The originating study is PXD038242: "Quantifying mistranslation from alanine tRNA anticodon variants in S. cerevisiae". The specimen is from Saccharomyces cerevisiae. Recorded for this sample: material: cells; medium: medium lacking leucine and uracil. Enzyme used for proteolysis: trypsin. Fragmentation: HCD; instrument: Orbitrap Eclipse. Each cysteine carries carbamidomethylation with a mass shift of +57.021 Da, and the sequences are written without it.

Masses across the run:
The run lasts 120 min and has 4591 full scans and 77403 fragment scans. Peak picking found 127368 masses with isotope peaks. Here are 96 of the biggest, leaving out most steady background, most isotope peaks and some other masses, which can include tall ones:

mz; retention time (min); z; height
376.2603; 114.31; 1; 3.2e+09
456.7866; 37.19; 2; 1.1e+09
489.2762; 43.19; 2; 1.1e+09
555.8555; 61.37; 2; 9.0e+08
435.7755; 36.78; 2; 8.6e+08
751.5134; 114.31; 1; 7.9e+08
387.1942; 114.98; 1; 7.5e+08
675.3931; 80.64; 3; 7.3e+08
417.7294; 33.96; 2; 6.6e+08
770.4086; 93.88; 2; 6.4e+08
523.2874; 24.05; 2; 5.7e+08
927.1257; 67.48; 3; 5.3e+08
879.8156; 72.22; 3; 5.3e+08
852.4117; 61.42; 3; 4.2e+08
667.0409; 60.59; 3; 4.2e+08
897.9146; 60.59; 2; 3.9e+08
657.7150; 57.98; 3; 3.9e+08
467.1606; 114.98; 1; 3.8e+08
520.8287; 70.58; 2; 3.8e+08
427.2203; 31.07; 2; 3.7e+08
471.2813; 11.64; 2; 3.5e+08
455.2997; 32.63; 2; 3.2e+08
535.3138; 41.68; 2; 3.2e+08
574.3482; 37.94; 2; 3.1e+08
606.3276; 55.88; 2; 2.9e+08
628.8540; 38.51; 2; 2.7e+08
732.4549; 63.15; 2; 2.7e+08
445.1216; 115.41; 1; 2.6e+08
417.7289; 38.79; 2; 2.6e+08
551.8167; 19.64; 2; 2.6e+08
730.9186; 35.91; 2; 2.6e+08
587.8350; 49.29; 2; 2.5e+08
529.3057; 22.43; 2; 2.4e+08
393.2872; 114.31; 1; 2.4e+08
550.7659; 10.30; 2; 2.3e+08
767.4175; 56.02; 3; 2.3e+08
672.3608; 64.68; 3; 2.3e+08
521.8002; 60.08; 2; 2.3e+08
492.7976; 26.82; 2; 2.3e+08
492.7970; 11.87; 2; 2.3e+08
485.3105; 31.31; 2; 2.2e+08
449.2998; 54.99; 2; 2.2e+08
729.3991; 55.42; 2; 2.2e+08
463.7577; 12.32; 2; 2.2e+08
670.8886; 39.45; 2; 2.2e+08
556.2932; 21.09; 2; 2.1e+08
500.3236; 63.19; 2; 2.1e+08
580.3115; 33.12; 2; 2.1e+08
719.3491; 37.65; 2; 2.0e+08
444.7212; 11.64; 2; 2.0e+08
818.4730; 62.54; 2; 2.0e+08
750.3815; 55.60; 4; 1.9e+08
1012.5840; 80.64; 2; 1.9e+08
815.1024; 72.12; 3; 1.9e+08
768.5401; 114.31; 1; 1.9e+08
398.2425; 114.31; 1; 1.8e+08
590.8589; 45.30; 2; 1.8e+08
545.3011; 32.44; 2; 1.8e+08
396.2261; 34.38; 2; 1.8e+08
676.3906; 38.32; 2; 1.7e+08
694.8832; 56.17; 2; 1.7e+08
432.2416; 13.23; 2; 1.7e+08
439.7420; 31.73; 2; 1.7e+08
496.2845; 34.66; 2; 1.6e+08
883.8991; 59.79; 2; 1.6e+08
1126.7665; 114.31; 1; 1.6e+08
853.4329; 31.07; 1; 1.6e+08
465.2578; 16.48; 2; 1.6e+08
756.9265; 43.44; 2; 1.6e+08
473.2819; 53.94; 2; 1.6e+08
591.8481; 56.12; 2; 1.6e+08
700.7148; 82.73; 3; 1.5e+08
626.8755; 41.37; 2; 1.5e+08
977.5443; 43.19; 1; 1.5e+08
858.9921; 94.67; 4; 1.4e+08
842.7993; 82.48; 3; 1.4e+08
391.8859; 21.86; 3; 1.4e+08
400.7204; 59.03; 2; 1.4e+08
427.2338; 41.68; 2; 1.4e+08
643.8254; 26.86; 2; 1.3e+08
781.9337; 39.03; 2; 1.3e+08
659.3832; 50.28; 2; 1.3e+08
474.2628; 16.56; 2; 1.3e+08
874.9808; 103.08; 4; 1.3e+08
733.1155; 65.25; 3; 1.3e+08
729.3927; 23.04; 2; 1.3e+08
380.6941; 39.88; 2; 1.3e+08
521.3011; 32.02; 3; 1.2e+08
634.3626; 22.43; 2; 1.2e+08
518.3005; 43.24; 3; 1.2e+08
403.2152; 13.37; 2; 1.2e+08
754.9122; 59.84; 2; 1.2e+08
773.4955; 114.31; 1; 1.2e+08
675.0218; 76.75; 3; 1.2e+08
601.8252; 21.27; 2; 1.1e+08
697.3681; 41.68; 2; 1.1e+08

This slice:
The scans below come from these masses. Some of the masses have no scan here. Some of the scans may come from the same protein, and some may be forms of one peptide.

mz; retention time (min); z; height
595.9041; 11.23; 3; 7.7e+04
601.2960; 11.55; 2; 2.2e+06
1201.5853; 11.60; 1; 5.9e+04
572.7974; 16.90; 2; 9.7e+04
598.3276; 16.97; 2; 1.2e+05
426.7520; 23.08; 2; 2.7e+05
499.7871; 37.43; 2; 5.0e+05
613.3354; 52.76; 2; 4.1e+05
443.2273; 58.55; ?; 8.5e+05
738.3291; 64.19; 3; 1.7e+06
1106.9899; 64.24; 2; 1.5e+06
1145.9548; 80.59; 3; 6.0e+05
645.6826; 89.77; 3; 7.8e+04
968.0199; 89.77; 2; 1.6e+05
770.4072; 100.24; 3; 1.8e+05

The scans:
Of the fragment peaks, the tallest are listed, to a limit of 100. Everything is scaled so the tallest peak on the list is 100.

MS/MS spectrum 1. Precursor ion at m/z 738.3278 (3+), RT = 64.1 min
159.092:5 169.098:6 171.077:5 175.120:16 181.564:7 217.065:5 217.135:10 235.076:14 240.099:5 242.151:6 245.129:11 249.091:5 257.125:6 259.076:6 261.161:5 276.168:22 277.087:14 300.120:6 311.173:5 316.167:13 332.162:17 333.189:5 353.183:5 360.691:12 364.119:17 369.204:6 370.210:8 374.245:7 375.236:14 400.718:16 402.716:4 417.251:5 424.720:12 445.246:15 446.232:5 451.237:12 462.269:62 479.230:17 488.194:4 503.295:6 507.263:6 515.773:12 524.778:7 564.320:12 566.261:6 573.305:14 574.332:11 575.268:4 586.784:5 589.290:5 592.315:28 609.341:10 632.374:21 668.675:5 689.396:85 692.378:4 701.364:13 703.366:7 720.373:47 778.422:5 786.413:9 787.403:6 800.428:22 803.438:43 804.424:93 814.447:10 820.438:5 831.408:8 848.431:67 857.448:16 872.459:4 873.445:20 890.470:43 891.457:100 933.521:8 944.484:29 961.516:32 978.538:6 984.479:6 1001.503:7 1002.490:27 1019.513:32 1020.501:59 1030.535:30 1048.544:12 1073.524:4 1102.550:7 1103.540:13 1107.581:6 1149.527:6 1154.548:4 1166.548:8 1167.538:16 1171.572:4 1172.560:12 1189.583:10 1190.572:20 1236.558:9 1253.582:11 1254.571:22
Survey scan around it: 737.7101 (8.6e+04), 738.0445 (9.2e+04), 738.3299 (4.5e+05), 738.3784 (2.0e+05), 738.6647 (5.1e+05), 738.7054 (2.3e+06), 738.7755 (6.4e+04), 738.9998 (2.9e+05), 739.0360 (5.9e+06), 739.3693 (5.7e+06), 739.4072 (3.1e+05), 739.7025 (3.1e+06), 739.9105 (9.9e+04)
Likeliest peptide: WWDYCLDTESGPEAK[Acetyl]ASR
Est. probability: 90%
Marked peaks: [(175.120, "y1"), (333.189, "y3"), (503.295, "y4"), (574.332, "y5"), (800.428, "y7"), (400.718, "y7 2+"), (857.448, "y8"), (944.484, "y9"), (1073.524, "y10"), (488.194, "b3"), (159.092, "imm(W)")]

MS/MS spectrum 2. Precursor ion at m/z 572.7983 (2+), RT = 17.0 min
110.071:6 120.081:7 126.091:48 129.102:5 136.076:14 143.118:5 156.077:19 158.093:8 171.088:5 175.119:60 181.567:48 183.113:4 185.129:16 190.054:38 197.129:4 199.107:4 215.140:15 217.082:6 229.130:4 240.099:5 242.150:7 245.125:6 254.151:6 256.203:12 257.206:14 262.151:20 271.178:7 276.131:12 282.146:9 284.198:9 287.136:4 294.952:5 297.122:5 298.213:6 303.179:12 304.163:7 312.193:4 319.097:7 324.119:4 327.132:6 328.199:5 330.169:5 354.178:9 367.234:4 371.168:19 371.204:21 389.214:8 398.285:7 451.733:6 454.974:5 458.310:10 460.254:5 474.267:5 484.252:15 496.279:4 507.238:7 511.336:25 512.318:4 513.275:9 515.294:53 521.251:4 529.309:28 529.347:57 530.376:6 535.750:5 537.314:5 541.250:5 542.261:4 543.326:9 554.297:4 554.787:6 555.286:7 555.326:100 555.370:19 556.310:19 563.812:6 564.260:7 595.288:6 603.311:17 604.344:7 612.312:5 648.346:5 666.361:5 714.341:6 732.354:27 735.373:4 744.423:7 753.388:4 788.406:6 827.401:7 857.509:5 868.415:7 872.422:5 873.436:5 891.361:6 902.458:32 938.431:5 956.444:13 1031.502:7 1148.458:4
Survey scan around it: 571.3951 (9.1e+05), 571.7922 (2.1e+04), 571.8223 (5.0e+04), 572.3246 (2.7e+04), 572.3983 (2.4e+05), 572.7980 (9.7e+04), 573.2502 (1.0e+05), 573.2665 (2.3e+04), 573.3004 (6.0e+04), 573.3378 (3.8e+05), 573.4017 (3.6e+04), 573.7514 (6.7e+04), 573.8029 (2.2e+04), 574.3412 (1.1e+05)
Likeliest peptide: LEK[Acetyl]EEK[Acetyl]ER
Est. probability: 90%
Marked peaks: [(175.119, "y1"), (304.163, "y2"), (474.267, "y3"), (603.311, "y4"), (732.354, "y5"), (902.458, "y6"), (451.733, "y6 2+"), (1031.502, "y7"), (158.093, "y1-NH3"), (287.136, "y2-NH3"), (714.341, "y5-H2O"), (215.140, "a2"), (126.091, "imm(K(ac)-NH3)"), (143.118, "imm(K(ac))")]

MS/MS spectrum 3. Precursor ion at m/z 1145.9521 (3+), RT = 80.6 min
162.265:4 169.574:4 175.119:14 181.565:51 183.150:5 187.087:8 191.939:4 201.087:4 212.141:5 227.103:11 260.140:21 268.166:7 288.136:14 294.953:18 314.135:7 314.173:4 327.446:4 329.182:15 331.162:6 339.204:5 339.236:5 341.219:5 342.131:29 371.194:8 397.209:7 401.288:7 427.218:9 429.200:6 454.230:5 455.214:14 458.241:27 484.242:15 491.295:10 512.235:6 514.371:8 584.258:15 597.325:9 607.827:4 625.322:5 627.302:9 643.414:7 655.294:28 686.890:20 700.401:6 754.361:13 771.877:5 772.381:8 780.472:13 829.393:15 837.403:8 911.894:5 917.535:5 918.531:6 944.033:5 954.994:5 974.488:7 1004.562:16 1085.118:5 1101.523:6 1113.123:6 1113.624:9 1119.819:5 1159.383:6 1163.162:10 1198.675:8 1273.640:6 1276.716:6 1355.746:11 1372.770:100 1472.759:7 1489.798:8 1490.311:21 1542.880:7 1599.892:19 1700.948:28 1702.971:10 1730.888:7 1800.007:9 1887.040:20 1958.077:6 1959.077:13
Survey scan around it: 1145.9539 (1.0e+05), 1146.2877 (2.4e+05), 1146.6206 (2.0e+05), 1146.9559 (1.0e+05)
Likeliest peptide: no reliable match

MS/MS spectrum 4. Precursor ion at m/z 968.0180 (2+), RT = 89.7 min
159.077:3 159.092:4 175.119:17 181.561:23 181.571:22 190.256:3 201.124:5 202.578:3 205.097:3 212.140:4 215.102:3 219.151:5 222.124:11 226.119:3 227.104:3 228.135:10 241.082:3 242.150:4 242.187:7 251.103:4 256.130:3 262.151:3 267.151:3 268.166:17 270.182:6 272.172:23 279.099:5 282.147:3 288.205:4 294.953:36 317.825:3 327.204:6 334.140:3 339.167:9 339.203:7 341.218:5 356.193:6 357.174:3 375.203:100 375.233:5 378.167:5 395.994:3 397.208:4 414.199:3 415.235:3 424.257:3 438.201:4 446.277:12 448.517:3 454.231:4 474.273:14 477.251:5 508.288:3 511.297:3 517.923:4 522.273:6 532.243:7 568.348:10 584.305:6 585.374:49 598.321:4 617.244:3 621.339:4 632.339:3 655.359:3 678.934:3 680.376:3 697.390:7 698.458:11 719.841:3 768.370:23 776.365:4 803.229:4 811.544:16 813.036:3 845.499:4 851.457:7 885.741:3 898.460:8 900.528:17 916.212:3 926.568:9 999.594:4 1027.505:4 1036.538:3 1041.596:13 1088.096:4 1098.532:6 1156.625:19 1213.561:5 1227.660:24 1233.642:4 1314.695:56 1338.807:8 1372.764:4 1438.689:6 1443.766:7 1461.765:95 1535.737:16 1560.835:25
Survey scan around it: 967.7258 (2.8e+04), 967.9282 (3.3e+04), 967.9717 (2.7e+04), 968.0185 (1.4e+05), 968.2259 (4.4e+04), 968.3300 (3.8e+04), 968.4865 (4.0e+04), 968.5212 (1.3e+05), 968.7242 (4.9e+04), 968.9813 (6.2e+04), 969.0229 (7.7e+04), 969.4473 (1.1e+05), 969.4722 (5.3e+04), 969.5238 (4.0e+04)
Likeliest peptide: FGK[Acetyl]VFSADDDLLPLSIR
Est. probability: 99%
Marked peaks: [(175.119, "y1"), (288.205, "y2"), (375.233, "y3"), (585.374, "y5"), (698.458, "y6"), (811.544, "y7"), (926.568, "y8"), (1041.596, "y9"), (1156.625, "y10"), (1227.660, "y11"), (1314.695, "y12"), (1461.765, "y13"), (1560.835, "y14"), (205.097, "b2"), (375.203, "b3"), (474.273, "b4"), (621.339, "b5"), (568.348, "y5-NH3"), (1443.766, "y13-H2O"), (446.277, "a4"), (159.077, "internal SA"), (201.124, "internal LS"), (228.135, "internal GK[Acetyl]"), (242.187, "internal K[Acetyl]V-CO"), (270.182, "internal K[Acetyl]V"), (327.204, "internal GK[Acetyl]V")]

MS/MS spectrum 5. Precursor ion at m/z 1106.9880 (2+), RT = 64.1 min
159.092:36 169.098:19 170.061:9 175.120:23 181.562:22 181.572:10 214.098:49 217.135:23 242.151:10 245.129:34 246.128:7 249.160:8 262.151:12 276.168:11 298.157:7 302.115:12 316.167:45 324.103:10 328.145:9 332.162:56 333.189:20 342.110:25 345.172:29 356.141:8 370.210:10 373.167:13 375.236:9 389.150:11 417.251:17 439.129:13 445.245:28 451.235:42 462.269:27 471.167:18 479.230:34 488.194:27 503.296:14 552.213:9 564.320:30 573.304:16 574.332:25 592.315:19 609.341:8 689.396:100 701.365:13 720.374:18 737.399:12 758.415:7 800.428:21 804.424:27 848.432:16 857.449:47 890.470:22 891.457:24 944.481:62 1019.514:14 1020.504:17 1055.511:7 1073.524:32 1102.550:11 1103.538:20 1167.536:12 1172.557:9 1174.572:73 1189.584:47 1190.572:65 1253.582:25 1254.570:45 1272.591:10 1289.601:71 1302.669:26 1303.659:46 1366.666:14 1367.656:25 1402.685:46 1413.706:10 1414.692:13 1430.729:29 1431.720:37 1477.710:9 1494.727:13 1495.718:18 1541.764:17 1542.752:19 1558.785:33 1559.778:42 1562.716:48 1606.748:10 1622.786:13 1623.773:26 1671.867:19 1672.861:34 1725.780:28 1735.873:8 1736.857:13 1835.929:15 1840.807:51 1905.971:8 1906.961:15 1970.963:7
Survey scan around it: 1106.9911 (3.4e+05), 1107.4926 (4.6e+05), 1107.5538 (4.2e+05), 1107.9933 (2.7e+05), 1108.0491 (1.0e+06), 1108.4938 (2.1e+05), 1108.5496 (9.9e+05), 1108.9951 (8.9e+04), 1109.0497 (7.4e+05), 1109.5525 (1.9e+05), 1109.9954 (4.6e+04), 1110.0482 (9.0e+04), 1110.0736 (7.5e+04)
The same neutral mass as scan 1, at another charge and at about the same time. Recurring here: that scan's y1, y3, y4, y5, y7, y8, y9 and y10.
Likeliest peptide: WWDYCLDTESGPEAK[Acetyl]ASR
Est. probability: 99%
Marked peaks: [(175.120, "y1"), (262.151, "y2"), (333.189, "y3"), (503.296, "y4"), (574.332, "y5"), (800.428, "y7"), (857.449, "y8"), (944.481, "y9"), (1073.524, "y10"), (1174.572, "y11"), (1289.601, "y12"), (1402.685, "y13"), (1562.716, "y14"), (1725.780, "y15"), (1840.807, "y16"), (373.167, "b2"), (488.194, "b3"), (1055.511, "y10-H2O"), (345.172, "a2"), (389.150, "internal CLD"), (439.129, "internal DYC"), (552.213, "internal DYCL"), (159.092, "imm(W)")]

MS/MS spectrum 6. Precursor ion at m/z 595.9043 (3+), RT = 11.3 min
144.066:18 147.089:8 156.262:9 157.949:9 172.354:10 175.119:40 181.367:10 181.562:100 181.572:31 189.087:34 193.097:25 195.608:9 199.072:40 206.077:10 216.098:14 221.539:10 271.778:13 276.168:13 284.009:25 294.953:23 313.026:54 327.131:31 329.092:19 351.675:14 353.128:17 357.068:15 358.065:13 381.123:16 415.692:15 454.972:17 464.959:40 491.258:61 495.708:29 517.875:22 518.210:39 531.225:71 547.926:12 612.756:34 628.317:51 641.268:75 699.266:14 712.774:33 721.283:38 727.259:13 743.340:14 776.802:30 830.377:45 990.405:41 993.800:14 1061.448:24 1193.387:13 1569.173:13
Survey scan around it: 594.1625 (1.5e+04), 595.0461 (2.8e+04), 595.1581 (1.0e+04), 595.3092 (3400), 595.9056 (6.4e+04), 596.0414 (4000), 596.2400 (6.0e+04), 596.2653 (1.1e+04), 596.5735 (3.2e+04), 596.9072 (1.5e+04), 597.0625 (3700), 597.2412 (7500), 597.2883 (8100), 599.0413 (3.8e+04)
Likeliest peptide: DTQCGYACSDHGSATR
Est. probability: 99%
Marked peaks: [(175.119, "y1"), (276.168, "y2"), (491.258, "y5"), (628.317, "y6"), (743.340, "y7"), (830.377, "y8"), (415.692, "y8 2+"), (990.405, "y9"), (495.708, "y9 2+"), (1061.448, "y10"), (531.225, "y10 2+"), (612.756, "y11 2+"), (641.268, "y12 2+"), (721.283, "y13 2+"), (712.774, "y13-NH3 2+"), (776.802, "y14-NH3 2+"), (199.072, "b2-H2O"), (327.131, "b3-H2O"), (189.087, "a2"), (216.098, "internal GSA"), (381.123, "internal CGY")]

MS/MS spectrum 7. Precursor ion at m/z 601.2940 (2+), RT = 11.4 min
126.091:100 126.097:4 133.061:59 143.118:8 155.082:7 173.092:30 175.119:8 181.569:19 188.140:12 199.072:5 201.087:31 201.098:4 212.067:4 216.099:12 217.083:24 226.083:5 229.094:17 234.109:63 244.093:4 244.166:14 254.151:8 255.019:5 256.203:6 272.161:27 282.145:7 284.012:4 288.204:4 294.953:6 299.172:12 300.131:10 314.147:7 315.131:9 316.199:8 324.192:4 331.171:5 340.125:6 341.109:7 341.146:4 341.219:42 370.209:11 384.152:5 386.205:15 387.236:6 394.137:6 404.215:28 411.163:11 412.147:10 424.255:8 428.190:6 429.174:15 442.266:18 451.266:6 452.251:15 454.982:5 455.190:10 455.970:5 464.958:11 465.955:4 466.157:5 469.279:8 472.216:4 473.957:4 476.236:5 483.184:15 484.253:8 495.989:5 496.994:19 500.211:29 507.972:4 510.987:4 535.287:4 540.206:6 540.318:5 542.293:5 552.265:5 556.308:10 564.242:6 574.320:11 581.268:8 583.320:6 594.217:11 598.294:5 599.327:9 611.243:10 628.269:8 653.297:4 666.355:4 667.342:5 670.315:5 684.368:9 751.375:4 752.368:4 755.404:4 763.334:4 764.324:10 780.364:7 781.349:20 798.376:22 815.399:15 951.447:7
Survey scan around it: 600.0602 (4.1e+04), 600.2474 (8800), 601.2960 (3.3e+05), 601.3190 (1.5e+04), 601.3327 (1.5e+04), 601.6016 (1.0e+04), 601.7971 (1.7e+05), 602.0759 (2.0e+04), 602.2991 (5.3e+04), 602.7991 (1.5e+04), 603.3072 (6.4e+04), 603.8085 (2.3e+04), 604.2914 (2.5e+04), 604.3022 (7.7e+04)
Likeliest peptide: AENNAQK[Acetyl]K[Acetyl]TN
Est. probability: 90%
Marked peaks: [(133.061, "y1"), (234.109, "y2"), (404.215, "y3"), (574.320, "y4"), (201.087, "b2"), (315.131, "b3"), (429.174, "b4"), (500.211, "b5"), (628.269, "b6"), (798.376, "b7"), (216.099, "y2-H2O"), (217.083, "y2-NH3"), (386.205, "y3-H2O"), (556.308, "y4-H2O"), (684.368, "y5-H2O"), (755.404, "y6-H2O"), (411.163, "b4-H2O"), (412.147, "b4-NH3"), (483.184, "b5-NH3"), (611.243, "b6-NH3"), (780.364, "b7-H2O"), (781.349, "b7-NH3"), (951.447, "b8-NH3"), (476.236, "b8-NH3 2+"), (173.092, "a2"), (472.216, "a5"), (201.098, "internal NN-CO"), (226.083, "internal EN-H2O"), (229.094, "internal NN"), (244.093, "internal EN"), (244.166, "internal K[Acetyl]T-CO"), (254.151, "internal K[Acetyl]T-H2O"), (272.161, "internal K[Acetyl]T"), (299.172, "internal QK[Acetyl]"), (300.131, "internal NNA"), (314.147, "internal NAQ"), (341.219, "internal K[Acetyl]K[Acetyl]"), (370.209, "internal AQK[Acetyl]"), (424.255, "internal K[Acetyl]K[Acetyl]T-H2O"), (428.190, "internal NNAQ"), (442.266, "internal K[Acetyl]K[Acetyl]T"), (469.279, "internal QK[Acetyl]K[Acetyl]"), (484.253, "internal NAQK[Acetyl]"), (540.318, "internal AQK[Acetyl]K[Acetyl]"), (126.091, "imm(K(ac)-NH3)"), (143.118, "imm(K(ac))")]

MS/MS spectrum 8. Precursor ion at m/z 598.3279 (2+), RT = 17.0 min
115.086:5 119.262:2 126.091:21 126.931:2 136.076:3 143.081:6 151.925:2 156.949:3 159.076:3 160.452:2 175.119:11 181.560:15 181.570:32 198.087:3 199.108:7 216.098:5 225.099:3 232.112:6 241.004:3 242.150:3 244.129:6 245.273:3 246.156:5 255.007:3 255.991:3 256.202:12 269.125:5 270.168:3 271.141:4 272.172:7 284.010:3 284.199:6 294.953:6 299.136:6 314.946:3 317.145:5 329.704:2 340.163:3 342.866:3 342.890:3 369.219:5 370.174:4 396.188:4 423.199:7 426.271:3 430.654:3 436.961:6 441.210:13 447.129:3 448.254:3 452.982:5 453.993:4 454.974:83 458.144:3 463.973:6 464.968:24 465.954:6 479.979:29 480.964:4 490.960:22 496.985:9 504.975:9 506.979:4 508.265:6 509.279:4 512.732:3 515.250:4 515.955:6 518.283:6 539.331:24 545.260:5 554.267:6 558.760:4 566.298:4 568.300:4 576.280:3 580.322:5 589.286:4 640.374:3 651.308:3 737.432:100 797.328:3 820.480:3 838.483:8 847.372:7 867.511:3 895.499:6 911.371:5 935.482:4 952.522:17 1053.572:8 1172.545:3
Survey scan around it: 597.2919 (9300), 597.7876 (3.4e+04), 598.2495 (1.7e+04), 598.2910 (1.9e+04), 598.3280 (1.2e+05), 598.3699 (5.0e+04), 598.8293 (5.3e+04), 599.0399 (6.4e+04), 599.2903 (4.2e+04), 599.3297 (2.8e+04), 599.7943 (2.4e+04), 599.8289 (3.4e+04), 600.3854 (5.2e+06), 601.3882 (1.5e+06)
Likeliest peptide: AATGGTPTPK[Acetyl]PR
Est. probability: 99%
Marked peaks: [(175.119, "y1"), (272.172, "y2"), (539.331, "y4"), (640.374, "y5"), (737.432, "y6"), (369.219, "y6 2+"), (838.483, "y7"), (895.499, "y8"), (448.254, "y8 2+"), (952.522, "y9"), (1053.572, "y10"), (143.081, "b2"), (244.129, "b3"), (518.283, "y10-H2O 2+"), (340.163, "b5-H2O"), (441.210, "b6-H2O"), (115.086, "a2"), (198.087, "internal TGG-H2O"), (216.098, "internal TGG"), (317.145, "internal TGGT"), (126.091, "imm(K(ac)-NH3)")]

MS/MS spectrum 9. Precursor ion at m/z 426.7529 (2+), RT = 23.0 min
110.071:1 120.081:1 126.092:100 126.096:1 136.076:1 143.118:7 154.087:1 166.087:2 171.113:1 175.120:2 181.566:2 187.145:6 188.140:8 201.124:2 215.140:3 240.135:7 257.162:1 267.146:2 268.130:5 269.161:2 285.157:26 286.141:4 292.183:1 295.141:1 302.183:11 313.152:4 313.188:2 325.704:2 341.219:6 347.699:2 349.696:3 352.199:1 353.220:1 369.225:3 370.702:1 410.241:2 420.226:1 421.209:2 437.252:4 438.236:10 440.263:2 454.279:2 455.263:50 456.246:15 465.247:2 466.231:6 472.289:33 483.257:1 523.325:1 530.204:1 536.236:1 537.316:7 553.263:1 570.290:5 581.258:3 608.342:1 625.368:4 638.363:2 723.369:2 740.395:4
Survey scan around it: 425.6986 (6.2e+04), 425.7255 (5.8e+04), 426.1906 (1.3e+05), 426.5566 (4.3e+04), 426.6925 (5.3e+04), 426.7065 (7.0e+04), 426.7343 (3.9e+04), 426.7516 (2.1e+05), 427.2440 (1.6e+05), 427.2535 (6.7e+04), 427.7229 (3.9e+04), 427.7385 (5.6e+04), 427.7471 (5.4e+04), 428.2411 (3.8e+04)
Likeliest peptide: TLTPAPPR
Est. probability: 80%
Marked peaks: [(175.120, "y1"), (369.225, "y3"), (440.263, "y4"), (537.316, "y5"), (269.161, "y5 2+"), (638.363, "y6"), (215.140, "b2"), (352.199, "y3-NH3"), (187.145, "a2")]

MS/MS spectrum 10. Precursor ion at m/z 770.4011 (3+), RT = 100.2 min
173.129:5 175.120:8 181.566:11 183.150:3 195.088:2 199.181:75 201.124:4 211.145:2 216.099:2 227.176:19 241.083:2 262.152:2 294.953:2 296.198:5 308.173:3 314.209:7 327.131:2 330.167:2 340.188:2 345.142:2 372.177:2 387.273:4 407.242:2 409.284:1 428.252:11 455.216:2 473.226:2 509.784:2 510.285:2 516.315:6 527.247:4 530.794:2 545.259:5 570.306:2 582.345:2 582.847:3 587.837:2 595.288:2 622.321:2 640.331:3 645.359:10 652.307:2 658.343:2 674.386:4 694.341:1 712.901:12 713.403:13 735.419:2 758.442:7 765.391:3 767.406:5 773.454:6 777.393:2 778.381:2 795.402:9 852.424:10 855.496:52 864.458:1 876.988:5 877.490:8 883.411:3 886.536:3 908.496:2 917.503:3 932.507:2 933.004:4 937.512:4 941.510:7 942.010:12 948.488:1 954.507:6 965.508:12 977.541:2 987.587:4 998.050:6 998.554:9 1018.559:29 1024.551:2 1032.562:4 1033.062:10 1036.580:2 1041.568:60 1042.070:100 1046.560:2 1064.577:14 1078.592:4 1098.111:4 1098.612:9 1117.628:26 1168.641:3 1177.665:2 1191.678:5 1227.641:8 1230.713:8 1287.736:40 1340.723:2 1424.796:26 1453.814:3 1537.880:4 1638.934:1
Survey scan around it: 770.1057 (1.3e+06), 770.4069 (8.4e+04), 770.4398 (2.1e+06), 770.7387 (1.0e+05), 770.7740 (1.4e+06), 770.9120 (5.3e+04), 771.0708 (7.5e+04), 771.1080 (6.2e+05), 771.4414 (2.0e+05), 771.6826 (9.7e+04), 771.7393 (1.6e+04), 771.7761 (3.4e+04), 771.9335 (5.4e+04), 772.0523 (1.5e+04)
Likeliest peptide: not identified

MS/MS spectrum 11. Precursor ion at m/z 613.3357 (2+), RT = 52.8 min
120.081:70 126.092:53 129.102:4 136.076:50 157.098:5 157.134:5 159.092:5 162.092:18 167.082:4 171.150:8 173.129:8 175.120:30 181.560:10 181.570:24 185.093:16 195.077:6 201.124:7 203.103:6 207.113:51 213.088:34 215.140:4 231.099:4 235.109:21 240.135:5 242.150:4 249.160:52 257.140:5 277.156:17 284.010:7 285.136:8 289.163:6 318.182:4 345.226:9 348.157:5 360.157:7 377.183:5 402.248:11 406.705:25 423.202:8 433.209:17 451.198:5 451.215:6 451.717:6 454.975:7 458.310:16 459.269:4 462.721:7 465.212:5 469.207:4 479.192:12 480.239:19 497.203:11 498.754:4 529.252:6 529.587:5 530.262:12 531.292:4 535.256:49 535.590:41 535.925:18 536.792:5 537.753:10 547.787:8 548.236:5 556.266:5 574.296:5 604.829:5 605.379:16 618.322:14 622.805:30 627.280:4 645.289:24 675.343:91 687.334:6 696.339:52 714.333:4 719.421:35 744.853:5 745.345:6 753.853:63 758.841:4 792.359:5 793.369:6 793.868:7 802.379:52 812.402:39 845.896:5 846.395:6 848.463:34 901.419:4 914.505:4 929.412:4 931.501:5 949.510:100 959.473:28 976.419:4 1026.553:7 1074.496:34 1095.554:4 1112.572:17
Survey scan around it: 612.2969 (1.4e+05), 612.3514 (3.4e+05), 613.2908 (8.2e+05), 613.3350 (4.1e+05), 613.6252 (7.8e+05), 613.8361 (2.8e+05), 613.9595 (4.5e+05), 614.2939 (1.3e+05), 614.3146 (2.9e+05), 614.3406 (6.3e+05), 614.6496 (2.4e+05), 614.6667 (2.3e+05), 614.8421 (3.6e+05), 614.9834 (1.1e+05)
Likeliest peptide: LYTENFLK[Acetyl]R
Est. probability: 99%
Marked peaks: [(175.120, "y1"), (345.226, "y2"), (458.310, "y3"), (605.379, "y4"), (719.421, "y5"), (848.463, "y6"), (949.510, "y7"), (1112.572, "y8"), (277.156, "b2"), (931.501, "y7-H2O"), (1095.554, "y8-NH3"), (547.787, "y8-H2O 2+"), (249.160, "a2"), (120.081, "imm(F)"), (126.092, "imm(K(ac)-NH3)"), (136.076, "imm(Y)")]

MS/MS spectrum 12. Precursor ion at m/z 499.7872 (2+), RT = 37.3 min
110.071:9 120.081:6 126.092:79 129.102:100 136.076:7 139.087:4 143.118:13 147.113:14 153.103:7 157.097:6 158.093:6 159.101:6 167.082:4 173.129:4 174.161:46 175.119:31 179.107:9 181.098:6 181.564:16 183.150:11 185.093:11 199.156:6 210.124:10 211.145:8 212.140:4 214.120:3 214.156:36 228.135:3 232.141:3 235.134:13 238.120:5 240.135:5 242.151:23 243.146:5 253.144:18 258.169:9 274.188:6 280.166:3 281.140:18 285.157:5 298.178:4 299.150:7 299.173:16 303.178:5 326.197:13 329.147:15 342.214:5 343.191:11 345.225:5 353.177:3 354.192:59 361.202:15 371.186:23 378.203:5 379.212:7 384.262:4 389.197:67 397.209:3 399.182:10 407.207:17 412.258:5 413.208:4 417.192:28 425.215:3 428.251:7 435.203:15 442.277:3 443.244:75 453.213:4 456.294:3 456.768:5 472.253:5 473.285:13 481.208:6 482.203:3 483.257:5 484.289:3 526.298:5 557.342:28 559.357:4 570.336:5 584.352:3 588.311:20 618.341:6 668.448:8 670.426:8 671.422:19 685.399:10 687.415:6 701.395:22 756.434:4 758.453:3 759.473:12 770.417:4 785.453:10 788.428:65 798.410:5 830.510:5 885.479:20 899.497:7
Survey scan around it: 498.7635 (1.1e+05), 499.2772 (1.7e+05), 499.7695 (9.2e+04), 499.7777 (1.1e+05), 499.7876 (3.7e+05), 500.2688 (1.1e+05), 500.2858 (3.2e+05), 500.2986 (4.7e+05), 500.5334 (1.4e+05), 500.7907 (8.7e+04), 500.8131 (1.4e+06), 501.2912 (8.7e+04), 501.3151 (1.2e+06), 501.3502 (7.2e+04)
Likeliest peptide: LPSLDK[Acetyl]AGR
Est. probability: 99%
Marked peaks: [(175.119, "y1"), (232.141, "y2"), (303.178, "y3"), (473.285, "y4"), (588.311, "y5"), (701.395, "y6"), (788.428, "y7"), (885.479, "y8"), (443.244, "y8 2+"), (211.145, "b2"), (298.178, "b3"), (158.093, "y1-NH3"), (770.417, "y7-H2O"), (280.166, "b3-H2O"), (183.150, "a2"), (299.173, "internal K[Acetyl]AG"), (126.092, "imm(K(ac)-NH3)"), (143.118, "imm(K(ac))")]

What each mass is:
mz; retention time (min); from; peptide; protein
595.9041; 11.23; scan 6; DTQCGYACSDHGSATR; YDR415C
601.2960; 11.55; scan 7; AENNAQK[Acetyl]K[Acetyl]TN; ERG25
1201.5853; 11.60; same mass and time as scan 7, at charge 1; AENNAQK[Acetyl]K[Acetyl]TN; ERG25
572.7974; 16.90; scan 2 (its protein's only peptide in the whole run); LEK[Acetyl]EEK[Acetyl]ER; MRF1 (rests on one peptide)
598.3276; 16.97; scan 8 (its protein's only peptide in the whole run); AATGGTPTPK[Acetyl]PR; BDP1 (rests on one peptide)
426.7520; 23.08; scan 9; TLTPAPPR (uncertain); NHA1, if the peptide is right
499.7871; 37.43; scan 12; LPSLDK[Acetyl]AGR; NHA1
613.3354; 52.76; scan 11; LYTENFLK[Acetyl]R; YDR415C
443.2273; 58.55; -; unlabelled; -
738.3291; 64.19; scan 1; WWDYCLDTESGPEAK[Acetyl]ASR; ERG25
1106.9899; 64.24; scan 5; WWDYCLDTESGPEAK[Acetyl]ASR; ERG25
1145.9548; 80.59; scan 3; unlabelled; -
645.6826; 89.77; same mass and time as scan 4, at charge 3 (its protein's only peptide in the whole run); FGK[Acetyl]VFSADDDLLPLSIR; PSK2 (rests on one peptide)
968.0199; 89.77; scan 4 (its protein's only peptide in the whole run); FGK[Acetyl]VFSADDDLLPLSIR; PSK2 (rests on one peptide)
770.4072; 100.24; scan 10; unlabelled; -

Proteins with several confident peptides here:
- Scans 1, 5 and 7: 2 peptides of C-4 methylsterol oxidase ERG25 (ERG25, P53045). These scans cover residues 275-292 and 300-309 of its 309 residues.
- Scans 6 and 11: 2 peptides of Probable aminopeptidase YDR415C (YDR415C, Q04033). These scans cover residues 210-218 and 304-319 of its 374 residues.